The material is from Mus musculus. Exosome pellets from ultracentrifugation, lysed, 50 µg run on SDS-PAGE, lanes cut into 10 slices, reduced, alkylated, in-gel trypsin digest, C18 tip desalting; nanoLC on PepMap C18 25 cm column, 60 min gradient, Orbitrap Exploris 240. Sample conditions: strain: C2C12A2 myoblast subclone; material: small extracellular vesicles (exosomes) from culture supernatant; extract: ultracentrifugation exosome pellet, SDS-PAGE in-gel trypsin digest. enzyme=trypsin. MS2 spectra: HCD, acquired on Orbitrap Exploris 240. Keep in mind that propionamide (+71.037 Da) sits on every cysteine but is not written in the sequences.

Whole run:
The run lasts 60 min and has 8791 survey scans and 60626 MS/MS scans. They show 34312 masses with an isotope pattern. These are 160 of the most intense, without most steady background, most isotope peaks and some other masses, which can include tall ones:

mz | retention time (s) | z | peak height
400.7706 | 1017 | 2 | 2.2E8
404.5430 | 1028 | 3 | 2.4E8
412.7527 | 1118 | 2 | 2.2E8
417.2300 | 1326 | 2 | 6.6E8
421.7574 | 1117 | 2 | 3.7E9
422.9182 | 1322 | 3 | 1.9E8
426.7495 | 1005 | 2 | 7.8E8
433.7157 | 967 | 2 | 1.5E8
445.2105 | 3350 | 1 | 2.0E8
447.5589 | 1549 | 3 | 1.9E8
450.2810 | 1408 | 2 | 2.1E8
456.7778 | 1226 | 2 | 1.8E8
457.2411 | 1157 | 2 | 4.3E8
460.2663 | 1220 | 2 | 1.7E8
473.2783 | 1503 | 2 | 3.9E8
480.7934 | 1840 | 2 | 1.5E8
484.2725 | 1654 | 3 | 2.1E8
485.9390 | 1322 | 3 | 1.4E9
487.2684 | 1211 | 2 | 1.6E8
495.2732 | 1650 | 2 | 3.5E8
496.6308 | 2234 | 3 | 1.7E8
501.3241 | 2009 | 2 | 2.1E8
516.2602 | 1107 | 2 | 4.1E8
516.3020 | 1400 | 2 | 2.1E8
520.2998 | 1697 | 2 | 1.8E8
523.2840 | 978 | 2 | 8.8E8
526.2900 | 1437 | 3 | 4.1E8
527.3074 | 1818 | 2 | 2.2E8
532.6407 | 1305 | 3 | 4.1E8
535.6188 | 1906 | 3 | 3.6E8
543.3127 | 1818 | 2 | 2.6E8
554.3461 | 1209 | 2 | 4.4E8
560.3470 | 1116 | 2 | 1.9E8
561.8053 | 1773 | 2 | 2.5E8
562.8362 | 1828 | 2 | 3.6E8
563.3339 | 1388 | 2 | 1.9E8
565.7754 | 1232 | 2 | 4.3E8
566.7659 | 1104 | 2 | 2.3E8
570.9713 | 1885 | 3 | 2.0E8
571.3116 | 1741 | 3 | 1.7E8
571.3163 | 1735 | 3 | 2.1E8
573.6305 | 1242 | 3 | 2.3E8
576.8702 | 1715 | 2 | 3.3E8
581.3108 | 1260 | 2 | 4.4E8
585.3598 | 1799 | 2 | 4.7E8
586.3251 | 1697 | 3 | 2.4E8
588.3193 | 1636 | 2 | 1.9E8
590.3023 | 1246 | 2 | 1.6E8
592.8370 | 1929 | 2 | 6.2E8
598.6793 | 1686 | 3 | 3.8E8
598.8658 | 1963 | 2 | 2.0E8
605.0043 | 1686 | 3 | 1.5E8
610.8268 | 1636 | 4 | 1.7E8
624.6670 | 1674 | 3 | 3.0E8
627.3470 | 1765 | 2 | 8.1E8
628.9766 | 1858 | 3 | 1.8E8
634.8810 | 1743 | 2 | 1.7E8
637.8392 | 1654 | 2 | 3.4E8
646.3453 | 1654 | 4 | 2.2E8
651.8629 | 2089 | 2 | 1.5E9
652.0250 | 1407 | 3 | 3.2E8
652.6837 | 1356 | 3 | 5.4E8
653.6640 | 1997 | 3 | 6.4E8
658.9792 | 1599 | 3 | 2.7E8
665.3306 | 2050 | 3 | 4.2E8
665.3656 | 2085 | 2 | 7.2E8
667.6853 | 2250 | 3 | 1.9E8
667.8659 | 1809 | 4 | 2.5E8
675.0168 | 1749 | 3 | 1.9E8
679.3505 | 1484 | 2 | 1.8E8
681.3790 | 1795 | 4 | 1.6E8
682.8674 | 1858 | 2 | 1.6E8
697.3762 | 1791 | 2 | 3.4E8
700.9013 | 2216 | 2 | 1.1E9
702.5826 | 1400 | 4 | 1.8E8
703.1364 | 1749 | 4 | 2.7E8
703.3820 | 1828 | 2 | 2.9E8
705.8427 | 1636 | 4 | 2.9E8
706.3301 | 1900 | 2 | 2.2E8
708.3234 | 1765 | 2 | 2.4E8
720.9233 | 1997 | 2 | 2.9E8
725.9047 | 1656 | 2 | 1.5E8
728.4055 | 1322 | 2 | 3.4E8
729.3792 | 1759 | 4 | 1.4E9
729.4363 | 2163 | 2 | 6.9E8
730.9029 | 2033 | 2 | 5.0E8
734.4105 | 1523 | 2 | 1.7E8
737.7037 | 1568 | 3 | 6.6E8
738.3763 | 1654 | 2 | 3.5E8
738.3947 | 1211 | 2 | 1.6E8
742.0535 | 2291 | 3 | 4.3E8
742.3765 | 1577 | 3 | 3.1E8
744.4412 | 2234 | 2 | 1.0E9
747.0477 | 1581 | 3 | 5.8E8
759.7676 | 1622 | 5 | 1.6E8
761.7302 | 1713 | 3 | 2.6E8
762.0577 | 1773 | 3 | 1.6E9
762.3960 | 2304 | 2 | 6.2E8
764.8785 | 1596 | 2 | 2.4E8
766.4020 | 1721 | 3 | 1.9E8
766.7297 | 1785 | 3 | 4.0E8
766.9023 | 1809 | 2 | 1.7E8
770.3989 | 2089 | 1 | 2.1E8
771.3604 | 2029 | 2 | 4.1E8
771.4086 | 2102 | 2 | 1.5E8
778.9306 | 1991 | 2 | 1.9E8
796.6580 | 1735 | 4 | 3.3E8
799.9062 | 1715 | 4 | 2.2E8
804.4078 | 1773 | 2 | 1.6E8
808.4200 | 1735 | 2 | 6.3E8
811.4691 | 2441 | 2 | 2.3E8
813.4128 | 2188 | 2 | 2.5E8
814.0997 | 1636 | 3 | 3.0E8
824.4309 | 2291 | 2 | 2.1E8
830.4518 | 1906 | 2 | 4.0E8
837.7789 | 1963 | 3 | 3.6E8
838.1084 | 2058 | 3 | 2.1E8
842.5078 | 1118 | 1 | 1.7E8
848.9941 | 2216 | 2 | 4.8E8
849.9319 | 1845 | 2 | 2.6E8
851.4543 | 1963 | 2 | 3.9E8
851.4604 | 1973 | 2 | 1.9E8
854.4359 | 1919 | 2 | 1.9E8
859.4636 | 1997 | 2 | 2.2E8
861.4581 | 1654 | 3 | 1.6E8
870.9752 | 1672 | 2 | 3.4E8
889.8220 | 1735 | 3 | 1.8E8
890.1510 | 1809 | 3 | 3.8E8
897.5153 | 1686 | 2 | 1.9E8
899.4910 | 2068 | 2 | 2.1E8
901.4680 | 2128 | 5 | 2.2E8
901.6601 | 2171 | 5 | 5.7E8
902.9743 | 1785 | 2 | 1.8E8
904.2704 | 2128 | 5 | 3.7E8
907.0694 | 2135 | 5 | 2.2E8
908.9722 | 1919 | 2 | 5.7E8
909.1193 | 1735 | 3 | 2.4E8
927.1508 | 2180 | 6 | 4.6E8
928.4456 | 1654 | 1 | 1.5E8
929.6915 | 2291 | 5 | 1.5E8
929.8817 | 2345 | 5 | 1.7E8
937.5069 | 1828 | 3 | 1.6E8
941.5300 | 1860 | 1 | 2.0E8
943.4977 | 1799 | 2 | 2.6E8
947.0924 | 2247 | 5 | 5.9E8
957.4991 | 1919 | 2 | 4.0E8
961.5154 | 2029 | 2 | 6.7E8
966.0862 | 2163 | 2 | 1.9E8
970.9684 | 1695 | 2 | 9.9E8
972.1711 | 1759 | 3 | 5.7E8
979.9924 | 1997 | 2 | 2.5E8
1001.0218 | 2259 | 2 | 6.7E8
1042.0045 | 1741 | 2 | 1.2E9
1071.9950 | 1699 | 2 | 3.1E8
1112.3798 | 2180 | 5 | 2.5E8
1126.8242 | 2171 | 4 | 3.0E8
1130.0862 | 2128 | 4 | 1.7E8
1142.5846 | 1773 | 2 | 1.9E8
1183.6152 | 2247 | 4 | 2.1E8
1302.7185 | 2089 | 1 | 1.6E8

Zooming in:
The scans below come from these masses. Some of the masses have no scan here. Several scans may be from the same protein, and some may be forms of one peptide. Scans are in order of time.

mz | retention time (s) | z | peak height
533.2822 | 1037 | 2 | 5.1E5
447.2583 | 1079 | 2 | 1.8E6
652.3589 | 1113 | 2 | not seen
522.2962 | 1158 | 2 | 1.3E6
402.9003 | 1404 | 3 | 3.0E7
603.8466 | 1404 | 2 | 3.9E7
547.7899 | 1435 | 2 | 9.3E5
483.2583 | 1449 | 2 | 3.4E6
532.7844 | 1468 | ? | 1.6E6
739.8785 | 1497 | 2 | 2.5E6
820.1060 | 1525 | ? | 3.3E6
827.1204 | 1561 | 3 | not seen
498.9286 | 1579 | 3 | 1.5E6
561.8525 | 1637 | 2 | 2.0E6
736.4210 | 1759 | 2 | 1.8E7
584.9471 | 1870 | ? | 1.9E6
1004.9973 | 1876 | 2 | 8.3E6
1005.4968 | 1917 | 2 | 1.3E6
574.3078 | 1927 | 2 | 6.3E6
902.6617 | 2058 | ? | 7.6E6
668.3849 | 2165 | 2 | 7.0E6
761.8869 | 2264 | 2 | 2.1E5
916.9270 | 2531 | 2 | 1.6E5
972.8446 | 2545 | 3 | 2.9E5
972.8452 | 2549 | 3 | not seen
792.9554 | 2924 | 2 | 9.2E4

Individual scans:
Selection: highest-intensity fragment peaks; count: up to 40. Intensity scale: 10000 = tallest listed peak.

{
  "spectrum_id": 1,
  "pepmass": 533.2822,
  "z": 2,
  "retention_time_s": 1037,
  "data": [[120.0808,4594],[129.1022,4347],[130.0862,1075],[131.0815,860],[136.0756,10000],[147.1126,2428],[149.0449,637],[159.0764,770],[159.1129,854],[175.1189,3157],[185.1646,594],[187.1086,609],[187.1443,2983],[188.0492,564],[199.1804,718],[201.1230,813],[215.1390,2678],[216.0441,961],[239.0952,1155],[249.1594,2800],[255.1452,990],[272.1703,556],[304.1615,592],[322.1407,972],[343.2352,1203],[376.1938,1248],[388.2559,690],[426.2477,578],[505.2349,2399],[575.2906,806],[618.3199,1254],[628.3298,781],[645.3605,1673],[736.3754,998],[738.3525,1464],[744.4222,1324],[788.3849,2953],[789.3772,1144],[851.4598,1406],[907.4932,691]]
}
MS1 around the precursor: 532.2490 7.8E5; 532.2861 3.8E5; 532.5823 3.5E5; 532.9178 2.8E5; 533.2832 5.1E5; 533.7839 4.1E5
Peak identities:
129.1022	y1-H2O
130.0862	y1-NH3
131.0815	a2
136.0756	immonium Y
147.1126	y1
159.0764	b2
322.1407	b3
388.2559	y3
628.3298	y5-NH3
645.3605	y5
744.4222	y6
907.4932	y7
What it could be:
1) TGYVQELQK	99%

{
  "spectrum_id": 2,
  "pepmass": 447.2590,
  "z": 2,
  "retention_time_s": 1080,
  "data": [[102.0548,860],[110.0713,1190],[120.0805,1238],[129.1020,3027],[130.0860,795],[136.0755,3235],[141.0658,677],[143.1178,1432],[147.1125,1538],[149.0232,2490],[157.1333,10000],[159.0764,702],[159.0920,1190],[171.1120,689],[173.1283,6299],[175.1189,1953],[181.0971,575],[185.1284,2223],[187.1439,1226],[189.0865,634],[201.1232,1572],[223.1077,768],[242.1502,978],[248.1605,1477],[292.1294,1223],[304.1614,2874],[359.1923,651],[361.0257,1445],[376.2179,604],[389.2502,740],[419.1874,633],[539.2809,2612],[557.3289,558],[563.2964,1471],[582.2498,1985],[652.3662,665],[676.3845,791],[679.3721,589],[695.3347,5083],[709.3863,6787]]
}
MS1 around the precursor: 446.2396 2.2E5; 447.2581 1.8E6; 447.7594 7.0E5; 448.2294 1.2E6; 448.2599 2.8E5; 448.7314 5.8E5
Peak identities:
129.1020	y1-H2O
130.0860	y1-NH3
136.0755	immonium Y
143.1178	int(LG-CO)
147.1125	y1
157.1333	a2
171.1120	int(LG)
185.1284	b2
242.1502	b3
248.1605	y2
292.1294	int(YQ)
359.1923	y3-NH3
376.2179	y3
539.2809	y4
652.3662	y5
709.3863	y6
What it could be:
1) ALGIYQTK	99%

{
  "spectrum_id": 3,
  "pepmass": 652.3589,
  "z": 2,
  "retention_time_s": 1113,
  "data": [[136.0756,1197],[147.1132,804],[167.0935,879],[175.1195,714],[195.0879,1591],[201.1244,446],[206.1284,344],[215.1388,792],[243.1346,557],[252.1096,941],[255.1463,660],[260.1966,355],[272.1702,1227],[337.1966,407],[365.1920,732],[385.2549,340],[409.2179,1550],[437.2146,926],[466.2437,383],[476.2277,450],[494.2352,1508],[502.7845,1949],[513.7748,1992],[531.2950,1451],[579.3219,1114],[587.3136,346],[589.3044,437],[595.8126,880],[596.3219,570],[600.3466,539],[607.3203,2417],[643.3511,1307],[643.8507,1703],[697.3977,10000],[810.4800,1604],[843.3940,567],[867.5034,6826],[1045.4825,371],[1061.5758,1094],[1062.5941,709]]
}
Peak identities:
167.0935	int(GH-CO)
175.1195	y1
195.0879	int(GH)
215.1388	a2
243.1346	b2
252.1096	int(GHG)
255.1463	y2-NH3
272.1702	y2
365.1920	int(GHGL)
385.2549	y3
409.2179	a4
437.2146	b4
466.2437	a5
476.2277	b5-H2O
494.2352	b5
502.7845	y9++
531.2950	y10++
579.3219	a6
589.3044	b6-H2O
595.8126	y11++
600.3466	y5
607.3203	b6
643.3511	prec-H2O++
643.8507	prec-NH3++
697.3977	y6
810.4800	y7
867.5034	y8
1061.5758	y10
What it could be:
1) LEGHGLPTNLPR	99%

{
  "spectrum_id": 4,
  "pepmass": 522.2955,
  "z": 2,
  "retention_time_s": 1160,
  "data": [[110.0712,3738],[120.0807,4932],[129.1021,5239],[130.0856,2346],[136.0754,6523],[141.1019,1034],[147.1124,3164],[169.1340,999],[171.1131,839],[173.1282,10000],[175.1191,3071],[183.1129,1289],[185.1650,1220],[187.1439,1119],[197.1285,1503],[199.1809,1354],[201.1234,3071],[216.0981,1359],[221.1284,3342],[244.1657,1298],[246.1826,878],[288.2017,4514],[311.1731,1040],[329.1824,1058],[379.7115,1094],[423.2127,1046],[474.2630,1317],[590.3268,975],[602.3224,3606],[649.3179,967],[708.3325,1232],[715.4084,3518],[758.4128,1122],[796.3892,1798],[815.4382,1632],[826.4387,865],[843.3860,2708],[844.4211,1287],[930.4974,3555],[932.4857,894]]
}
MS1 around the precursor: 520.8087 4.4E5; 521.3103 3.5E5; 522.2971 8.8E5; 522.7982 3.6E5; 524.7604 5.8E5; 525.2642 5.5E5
Peak identities:
173.1282	a2
175.1191	y1
183.1129	b2-H2O
201.1234	b2
288.2017	y2
311.1731	b3-H2O
329.1824	b3
474.2630	y4
602.3224	y5
715.4084	y6
826.4387	y7-NH3
930.4974	y8
What it could be:
1) ISQLQADLR	99%

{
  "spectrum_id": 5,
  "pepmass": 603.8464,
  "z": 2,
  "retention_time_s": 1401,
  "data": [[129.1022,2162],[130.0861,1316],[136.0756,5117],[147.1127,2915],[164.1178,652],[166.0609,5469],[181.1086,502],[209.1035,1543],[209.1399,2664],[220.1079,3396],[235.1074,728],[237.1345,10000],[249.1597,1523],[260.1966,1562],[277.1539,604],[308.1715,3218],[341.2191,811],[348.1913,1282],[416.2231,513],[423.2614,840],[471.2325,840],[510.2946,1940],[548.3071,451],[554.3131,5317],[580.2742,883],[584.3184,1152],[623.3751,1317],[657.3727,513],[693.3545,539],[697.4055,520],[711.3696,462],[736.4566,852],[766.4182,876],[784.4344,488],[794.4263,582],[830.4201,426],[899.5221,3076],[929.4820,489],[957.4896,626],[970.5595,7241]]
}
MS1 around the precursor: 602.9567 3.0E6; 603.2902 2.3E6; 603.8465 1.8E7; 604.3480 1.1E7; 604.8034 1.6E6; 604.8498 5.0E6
Peak identities:
129.1022	y1-H2O
130.0861	y1-NH3
136.0756	immonium Y
147.1127	y1
181.1086	int(HA-CO)
209.1035	int(HA)
209.1399	a2
235.1074	int(AY)
237.1345	b2
249.1597	int(YI-CO)
260.1966	y2
277.1539	int(YI)
308.1715	b3
348.1913	int(AYI)
423.2614	y3
471.2325	b4
510.2946	y4
554.3131	y9++
584.3184	b5
623.3751	y5
697.4055	b6
736.4566	y6
766.4182	b7-H2O
784.4344	b7
899.5221	y7
929.4820	b8-H2O
970.5595	y8
What it could be:
1) VHAYIISYLK	99%

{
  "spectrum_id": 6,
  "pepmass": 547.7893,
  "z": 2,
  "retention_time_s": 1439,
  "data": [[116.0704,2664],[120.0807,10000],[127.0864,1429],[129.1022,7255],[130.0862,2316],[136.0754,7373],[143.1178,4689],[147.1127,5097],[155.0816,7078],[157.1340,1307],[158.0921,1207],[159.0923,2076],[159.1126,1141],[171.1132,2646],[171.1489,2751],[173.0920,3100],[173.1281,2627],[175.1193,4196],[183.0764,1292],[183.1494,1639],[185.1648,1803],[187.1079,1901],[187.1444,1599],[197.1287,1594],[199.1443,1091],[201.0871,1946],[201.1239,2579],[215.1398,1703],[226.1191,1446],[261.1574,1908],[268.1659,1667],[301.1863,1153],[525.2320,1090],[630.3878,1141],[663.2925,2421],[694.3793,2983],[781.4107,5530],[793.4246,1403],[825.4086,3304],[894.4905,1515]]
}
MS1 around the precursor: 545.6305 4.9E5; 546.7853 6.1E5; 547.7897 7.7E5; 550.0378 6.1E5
Peak identities:
120.0807	immonium F
129.1022	y1-H2O
130.0862	y1-NH3
147.1127	y1
173.0920	a2
183.0764	b2-H2O
201.0871	b2
694.3793	y6
781.4107	y7
894.4905	y8
What it could be:
1) EALSFSEAIK	90%

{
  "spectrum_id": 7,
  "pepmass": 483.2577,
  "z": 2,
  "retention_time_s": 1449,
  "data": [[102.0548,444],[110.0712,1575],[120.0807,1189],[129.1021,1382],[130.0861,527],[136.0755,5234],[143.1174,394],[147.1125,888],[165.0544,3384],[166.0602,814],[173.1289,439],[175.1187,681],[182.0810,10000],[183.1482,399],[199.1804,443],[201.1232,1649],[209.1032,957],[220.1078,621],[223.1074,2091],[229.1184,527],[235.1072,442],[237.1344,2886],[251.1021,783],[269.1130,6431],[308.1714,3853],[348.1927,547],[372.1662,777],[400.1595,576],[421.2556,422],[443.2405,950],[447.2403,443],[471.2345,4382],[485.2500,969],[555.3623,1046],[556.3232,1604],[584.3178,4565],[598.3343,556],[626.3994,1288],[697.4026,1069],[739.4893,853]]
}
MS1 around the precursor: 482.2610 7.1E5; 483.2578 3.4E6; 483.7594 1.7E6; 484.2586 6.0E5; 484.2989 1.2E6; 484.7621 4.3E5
Compared with scan 5, the neutral mass is about 241.18 Da lighter. Shared peaks include that scan's b2, b3, b4, b5 and b6. Moved by the same mass: scan 5's y3 to 182.0810 (y1 here), y4 to 269.1130 (y2 here).
Peak identities:
110.0712	immonium H
136.0755	immonium Y
173.1289	int(IS-CO)
182.0810	y1
201.1232	int(IS)
209.1032	int(HA)
235.1072	int(AY)
237.1344	b2
251.1021	y2-H2O
269.1130	y2
308.1714	b3
348.1927	int(AYI)
372.1662	int(HAY)
443.2405	a4
471.2345	b4
485.2500	int(HAYI)
556.3232	a5
584.3178	b5
697.4026	b6
What it could be:
1) VHAYIISY	99%

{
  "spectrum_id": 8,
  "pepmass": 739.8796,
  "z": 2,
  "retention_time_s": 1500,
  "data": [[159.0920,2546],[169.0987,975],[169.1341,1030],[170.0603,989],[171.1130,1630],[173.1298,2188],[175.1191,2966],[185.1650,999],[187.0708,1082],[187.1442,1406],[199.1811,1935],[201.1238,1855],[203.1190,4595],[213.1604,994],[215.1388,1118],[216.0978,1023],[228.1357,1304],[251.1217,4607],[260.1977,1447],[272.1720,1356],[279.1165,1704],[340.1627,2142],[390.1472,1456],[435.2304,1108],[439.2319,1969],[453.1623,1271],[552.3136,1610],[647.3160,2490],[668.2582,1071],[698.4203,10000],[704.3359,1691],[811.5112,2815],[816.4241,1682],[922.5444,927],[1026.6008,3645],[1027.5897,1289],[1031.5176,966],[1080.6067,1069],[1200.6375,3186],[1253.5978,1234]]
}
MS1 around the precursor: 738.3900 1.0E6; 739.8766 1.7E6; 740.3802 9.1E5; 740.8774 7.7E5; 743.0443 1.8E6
Peak identities:
251.1217	a2
260.1977	y2
279.1165	b2
340.1627	int(PNQ)
390.1472	int(CSQ)
439.2319	int(PNQV)
453.1623	b3
552.3136	int(PNQVL)
668.2582	b5
698.4203	y6
811.5112	y7
922.5444	y8-NH3
1026.6008	y9
1200.6375	y10
What it could be:
1) FMCSQLPNQVLK	90%

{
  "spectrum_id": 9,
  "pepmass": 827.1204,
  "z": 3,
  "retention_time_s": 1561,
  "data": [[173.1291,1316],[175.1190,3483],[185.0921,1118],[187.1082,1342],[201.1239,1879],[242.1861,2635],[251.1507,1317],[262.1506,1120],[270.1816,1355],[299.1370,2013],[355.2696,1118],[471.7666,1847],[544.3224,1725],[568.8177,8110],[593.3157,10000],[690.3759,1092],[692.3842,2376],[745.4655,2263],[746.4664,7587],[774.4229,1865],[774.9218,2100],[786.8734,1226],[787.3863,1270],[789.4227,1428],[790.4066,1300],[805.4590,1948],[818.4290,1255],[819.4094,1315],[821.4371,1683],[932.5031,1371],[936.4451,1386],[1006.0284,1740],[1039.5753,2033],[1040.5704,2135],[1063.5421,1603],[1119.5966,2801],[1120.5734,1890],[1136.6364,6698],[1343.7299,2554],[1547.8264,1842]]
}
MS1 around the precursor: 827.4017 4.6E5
Peak identities:
173.1291	int(SL-CO)
175.1190	y1
185.0921	int(PS)
201.1239	int(SL)
242.1861	b2
251.1507	int(HL)
299.1370	int(PNS)
355.2696	b3
471.7666	y8++
544.3224	int(PPHLV)
568.8177	y10++
593.3157	y5
690.3759	b6
692.3842	y6
774.4229	y14++
774.9218	y14++ isotope
789.4227	y21+++
805.4590	y7
819.4094	b7
821.4371	prec-NH3+++
932.5031	b8
1039.5753	y9
1040.5704	y9 isotope
1119.5966	y20++
1136.6364	y10
1343.7299	b12
1547.8264	y14
What it could be:
1) IKLDGYELPNSLPPHLVPPSHR	99%

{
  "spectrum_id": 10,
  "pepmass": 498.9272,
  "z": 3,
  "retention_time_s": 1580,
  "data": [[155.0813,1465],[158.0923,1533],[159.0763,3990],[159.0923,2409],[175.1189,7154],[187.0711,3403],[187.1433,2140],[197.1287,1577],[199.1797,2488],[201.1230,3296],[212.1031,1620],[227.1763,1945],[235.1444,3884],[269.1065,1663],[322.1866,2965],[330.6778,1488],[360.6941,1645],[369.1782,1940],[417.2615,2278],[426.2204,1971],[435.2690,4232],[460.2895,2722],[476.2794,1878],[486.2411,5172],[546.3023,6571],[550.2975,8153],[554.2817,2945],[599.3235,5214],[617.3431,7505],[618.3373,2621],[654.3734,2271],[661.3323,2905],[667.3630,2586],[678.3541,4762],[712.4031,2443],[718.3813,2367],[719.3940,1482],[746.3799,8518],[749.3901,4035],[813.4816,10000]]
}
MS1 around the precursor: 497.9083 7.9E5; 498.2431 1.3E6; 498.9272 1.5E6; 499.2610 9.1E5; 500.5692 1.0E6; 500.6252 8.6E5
Peak identities:
158.0923	y1-NH3
175.1189	y1
322.1866	y2
330.6778	y5-H2O++
417.2615	b3
435.2690	y3
546.3023	b4
550.2975	y4
599.3235	b5-H2O
617.3431	b5
661.3323	y5-NH3
678.3541	y5
746.3799	b6
749.3901	y6
What it could be:
1) RLFEAEAQDLFR	99%

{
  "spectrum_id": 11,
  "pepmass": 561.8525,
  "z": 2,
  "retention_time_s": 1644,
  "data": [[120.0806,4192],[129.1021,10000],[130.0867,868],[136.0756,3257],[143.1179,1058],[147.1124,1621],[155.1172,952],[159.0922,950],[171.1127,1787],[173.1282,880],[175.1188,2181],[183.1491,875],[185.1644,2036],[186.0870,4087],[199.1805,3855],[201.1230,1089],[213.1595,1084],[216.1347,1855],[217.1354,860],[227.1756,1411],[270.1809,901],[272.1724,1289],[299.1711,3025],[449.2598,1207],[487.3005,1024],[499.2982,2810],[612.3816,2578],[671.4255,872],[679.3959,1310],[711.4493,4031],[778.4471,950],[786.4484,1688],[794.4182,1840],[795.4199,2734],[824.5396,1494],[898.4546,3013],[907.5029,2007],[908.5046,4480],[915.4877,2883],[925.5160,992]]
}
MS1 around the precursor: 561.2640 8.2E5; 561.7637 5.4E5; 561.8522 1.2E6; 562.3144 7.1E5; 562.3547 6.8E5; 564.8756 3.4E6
Peak identities:
175.1188	y1
186.0870	b2
270.1809	int(VLG)
272.1724	y2
299.1711	b3
499.2982	y5
612.3816	y6
711.4493	y7
824.5396	y8
What it could be:
1) ANLIVLGAVPR	99%

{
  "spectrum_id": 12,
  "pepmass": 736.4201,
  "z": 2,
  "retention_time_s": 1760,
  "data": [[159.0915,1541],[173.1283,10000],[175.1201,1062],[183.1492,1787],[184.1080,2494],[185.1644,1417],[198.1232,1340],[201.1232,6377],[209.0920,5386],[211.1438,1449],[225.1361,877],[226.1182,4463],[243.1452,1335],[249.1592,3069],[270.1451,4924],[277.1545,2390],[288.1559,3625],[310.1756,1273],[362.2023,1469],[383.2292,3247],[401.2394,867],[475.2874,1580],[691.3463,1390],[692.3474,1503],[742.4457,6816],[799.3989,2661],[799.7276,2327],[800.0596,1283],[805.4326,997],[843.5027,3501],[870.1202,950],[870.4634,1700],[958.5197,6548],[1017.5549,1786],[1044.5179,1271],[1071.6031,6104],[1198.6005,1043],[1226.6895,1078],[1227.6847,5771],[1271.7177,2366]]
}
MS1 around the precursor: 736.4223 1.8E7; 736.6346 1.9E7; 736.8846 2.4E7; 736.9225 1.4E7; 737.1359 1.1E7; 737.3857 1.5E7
Peak identities:
173.1283	a2
201.1232	b2
270.1451	b3-H2O
288.1559	b3
362.2023	y4
383.2292	b4-H2O
401.2394	b4
475.2874	y5
742.4457	y8
958.5197	y10
1071.6031	y11
1271.7177	y13
What it could be:
1) SISIIDTPGILSGAK	99%

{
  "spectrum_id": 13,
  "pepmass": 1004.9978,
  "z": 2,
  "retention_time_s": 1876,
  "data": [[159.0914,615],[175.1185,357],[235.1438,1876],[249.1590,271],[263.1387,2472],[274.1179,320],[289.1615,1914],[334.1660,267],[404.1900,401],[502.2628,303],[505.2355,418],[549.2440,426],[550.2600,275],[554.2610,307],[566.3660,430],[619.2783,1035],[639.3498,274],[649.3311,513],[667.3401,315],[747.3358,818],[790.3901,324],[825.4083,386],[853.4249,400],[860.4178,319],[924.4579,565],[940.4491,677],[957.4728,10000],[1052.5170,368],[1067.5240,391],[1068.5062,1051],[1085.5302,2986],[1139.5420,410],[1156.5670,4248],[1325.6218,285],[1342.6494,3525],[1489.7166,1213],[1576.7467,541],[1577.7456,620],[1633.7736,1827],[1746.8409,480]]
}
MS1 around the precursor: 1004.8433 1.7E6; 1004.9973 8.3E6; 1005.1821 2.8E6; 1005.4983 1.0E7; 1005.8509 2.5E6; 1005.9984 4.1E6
Peak identities:
159.0914	immonium W
175.1185	y1
235.1438	a2
263.1387	b2
289.1615	y2
404.1900	y3
502.2628	b5-H2O
505.2355	y4
619.2783	y5
639.3498	a6
649.3311	b6-H2O
667.3401	b6
747.3358	y6
853.4249	b7
860.4178	y7
924.4579	b8
940.4491	y8-NH3
957.4728	y8
1052.5170	b9
1067.5240	y9-H2O
1068.5062	y9-NH3
1085.5302	y9
1139.5420	y10-NH3
1156.5670	y10
1325.6218	y11-NH3
1342.6494	y11
1489.7166	y12
1576.7467	y13
1577.7456	y13 isotope
1633.7736	y14
1746.8409	y15
What it could be:
1) VYIGSFWAQPLQNTDNR	99%

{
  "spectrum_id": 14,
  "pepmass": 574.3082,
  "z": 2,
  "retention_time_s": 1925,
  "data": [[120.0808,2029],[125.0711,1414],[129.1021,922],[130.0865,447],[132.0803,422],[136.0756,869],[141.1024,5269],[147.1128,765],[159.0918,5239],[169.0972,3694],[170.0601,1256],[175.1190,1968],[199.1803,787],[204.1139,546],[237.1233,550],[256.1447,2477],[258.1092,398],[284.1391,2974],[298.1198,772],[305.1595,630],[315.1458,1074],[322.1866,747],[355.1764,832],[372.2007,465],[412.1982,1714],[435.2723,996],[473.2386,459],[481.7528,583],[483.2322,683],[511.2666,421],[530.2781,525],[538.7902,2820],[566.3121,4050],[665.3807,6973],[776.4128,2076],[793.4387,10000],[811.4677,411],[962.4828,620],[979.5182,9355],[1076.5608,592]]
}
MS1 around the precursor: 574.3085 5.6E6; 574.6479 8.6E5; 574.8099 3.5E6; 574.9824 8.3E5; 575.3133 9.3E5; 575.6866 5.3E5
Peak identities:
120.0808	immonium F
141.1024	a2
159.0918	immonium W
169.0972	b2
175.1190	y1
256.1447	int(PW-CO)
284.1391	int(PW)
305.1595	y2-NH3
315.1458	int(WQ)
322.1866	y2
355.1764	b3
412.1982	int(PWQ)
435.2723	y3
481.7528	y7-NH3++
483.2322	b4
511.2666	int(PWQV)
530.2781	y8-NH3++
538.7902	y8++
566.3121	y4
665.3807	y5
776.4128	y6-NH3
793.4387	y6
962.4828	y7-NH3
979.5182	y7
What it could be:
1) APWQVMIFR	95%
2) APWQVMLFR	5%

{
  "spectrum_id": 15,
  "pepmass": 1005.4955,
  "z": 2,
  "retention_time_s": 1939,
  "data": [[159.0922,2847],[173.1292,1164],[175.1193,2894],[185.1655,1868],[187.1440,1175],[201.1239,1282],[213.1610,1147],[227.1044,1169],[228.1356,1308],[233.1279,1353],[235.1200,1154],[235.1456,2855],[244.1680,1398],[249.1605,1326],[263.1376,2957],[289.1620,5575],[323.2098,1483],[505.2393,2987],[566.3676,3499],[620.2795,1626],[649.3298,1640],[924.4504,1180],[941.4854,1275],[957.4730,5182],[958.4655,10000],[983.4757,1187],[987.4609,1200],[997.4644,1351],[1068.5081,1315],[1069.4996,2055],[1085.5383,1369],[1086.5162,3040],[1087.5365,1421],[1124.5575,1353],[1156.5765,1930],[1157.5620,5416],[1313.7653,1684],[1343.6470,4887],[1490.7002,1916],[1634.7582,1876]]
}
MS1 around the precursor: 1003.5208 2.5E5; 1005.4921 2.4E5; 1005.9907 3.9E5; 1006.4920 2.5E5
Against scan 13, this peptide measures about 1.00 Da heavier. Shared peaks include that scan's b2, b8, y1, y2 and y4. Moved by the same mass: that scan's y8 to 958.4655, y9 to 1086.5162, y10 to 1157.5620, y11 to 1343.6470, y12 to 1490.7002.
Peak identities:
159.0922	immonium W
175.1193	y1
235.1456	a2
263.1376	b2
289.1620	y2
505.2393	y4
649.3298	b6-H2O
924.4504	b8
958.4655	y8
1068.5081	y9-H2O
1069.4996	y9-NH3
1086.5162	y9
1157.5620	y10
1343.6470	y11
1490.7002	y12
1634.7582	y14
What it could be:
1) VYIGSFWAQPLQN(+0.98)TDNR	70%
2) VYIGSFWAQPLQ(+0.98)NTDNR	10%
3) VYIGSFWAQ(+0.98)PLQNTDNR	5%

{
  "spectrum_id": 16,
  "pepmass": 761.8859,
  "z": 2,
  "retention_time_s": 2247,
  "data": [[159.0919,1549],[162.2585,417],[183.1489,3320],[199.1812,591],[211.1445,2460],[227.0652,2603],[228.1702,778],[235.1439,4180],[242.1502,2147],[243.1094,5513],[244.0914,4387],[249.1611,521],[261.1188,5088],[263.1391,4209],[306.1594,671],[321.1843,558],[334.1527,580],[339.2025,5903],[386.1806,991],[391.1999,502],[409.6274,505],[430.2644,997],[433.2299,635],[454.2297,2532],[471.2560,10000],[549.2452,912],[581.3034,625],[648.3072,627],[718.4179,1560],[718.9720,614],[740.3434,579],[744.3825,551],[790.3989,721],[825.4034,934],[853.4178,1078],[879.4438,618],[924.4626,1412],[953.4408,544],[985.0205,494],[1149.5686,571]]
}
Against scan 13, the neutral mass is about 486.22 Da lighter. Shared peaks include scan 13's b2, b7 and b8. Shifted by that mass: scan 13's y6 to 261.1188 (y2 here), y8 to 471.2560 (y4 here).
Peak identities:
159.0919	immonium W
183.1489	int(PL-CO)
211.1445	int(PL)
235.1439	a2
242.1502	int(LQ)
243.1094	y2-H2O
244.0914	y2-NH3
261.1188	y2
263.1391	b2
306.1594	int(FW-CO)
334.1527	int(FW)
339.2025	int(QPL)
386.1806	int(WAQ)
454.2297	y4-NH3
471.2560	y4
853.4178	b7
924.4626	b8
1149.5686	b10
What it could be:
1) VYIGSFWAQPLQN	99%

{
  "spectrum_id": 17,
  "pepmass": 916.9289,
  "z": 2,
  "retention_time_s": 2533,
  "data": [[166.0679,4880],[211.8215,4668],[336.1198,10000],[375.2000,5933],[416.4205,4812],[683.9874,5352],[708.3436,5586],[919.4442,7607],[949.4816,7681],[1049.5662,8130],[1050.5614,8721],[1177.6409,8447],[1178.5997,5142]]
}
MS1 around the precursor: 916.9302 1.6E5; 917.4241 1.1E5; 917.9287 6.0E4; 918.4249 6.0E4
Peak identities:
336.1198	b3
375.2000	y3
708.3436	y5
949.4816	y7
What it could be:
1) GYDFCQVLQWFAER	90%

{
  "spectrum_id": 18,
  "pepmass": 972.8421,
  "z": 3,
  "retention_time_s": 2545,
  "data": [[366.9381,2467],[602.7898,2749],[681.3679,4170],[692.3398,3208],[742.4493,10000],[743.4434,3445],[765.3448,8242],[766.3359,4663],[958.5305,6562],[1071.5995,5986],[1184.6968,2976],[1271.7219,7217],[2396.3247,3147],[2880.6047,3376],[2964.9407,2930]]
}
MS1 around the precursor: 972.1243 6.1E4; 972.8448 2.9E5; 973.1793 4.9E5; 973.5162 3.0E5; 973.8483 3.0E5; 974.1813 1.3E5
Compared with scan 12, this peptide measures about 1444.68 Da heavier. Shared peaks include scan 12's y8, y10, y11 and y13.
Peak identities:
742.4493	y8
765.3448	b6
958.5305	y10
1071.5995	y11
1184.6968	y12
1271.7219	y13
What it could be:
1) FMCAQLPNQVLESISIIDTPGILSGAK	60%

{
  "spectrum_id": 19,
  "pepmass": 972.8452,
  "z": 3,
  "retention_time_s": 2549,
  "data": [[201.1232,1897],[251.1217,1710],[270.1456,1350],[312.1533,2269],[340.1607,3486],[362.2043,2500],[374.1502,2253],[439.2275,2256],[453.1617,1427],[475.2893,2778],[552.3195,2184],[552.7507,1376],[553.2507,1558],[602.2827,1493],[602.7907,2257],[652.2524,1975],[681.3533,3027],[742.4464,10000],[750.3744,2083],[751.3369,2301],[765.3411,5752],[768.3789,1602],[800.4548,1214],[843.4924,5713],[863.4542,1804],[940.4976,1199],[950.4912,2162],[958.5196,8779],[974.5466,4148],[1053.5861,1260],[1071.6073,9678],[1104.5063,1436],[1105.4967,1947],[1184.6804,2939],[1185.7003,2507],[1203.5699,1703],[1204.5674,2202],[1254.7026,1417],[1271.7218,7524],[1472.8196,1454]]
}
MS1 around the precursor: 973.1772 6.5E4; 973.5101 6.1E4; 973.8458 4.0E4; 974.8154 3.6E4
Relative to scan 12, the neutral mass is about 1444.69 Da heavier. Shared peaks include that scan's y4, y5, y8, y10, y11 and y13.
Peak identities:
201.1232	y2-NH3
251.1217	a2
340.1607	int(PNQ)
362.2043	y4
374.1502	int(CAQ)
439.2275	int(PNQV)
453.1617	b3
475.2893	y5
652.2524	b5
681.3533	int(PNQVLE)
742.4464	y8
765.3411	b6
843.4924	y9
940.4976	y10-H2O
958.5196	y10
1053.5861	y11-H2O
1071.6073	y11
1104.5063	b9
1184.6804	y12
1203.5699	b10
1204.5674	b10 isotope
1254.7026	y13-NH3
1271.7218	y13
What it could be:
1) FMCAQLPNQVLESISIIDTPGILSGAK	99%

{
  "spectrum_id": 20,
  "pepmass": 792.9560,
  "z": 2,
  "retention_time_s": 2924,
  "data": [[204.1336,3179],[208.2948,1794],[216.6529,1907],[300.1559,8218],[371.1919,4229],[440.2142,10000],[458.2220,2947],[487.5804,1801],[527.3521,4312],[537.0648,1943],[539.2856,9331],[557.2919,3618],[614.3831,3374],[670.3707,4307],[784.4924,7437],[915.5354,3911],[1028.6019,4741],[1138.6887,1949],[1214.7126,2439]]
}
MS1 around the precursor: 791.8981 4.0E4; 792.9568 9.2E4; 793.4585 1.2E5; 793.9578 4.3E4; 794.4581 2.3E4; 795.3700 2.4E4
Peak identities:
204.1336	y2
300.1559	b3
371.1919	b4
440.2142	b5-H2O
458.2220	b5
527.3521	y5
539.2856	b6-H2O
557.2919	b6
614.3831	y6
670.3707	b7
784.4924	y8
915.5354	y9
1028.6019	y10
1214.7126	y12
What it could be:
1) (+27.99)-SALASVIMGLSPILGK	90%

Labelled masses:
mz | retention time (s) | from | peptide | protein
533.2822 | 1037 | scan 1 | TGYVQELQK | Fstl1
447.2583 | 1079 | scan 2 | ALGIYQTK | Klc1
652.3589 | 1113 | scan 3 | LEGHGLPTNLPR | Ehd2
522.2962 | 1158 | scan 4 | ISQLQADLR | B3gat3
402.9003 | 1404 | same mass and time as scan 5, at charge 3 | VHAYIISYLK | Ehd4 (or a close relative)
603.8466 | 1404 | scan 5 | VHAYIISYLK | Ehd4 (or a close relative)
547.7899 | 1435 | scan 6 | EALSFSEAIK | Macf1
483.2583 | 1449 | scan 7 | VHAYIISY | Ehd4 (or a close relative)
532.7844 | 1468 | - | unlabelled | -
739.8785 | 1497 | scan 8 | FMCSQLPNQVLK | Ehd4
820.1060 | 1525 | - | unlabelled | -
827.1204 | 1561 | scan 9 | IKLDGYELPNSLPPHLVPPSHR | Ehd4
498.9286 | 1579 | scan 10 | RLFEAEAQDLFR | Ehd4
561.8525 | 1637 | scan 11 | ANLIVLGAVPR | Armc8
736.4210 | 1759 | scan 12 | SISIIDTPGILSGAK | Ehd2
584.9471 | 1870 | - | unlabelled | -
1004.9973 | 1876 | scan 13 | VYIGSFWAQPLQNTDNR | Ehd4
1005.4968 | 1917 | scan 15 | VYIGSFWAQPLQN(+0.98)TDNR (site uncertain) | Ehd4
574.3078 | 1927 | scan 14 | APWQVMIFR | -
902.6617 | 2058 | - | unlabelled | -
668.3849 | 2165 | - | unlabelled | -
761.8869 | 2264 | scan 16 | VYIGSFWAQPLQN | Ehd4
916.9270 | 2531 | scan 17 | GYDFCQVLQWFAER | Ehd4
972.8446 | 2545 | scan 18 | FMCAQLPNQVLESISIIDTPGILSGAK (uncertain) | Ehd2, if the peptide is right
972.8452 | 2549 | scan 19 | FMCAQLPNQVLESISIIDTPGILSGAK | Ehd2
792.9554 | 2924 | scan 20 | (+27.99)-SALASVIMGLSPILGK | Ppp2r1a

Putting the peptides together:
- Scans 3, 12 and 19: 3 peptides of EH domain-containing protein 2 (Ehd2, Q8BH64). These scans cover residues 136-162 and 517-528 of its 543 residues. Scan 18 may belong here too.
- Scans 5, 7, 8, 9, 10, 13, 15, 16 and 17: 8 peptides of EH domain-containing protein 4 (Ehd4, Q9EQP2). These scans cover residues 139-150, 171-184, 255-283, 309-318 and 513-534 of its 541 residues. 2 of the peptides could also come from a close relative.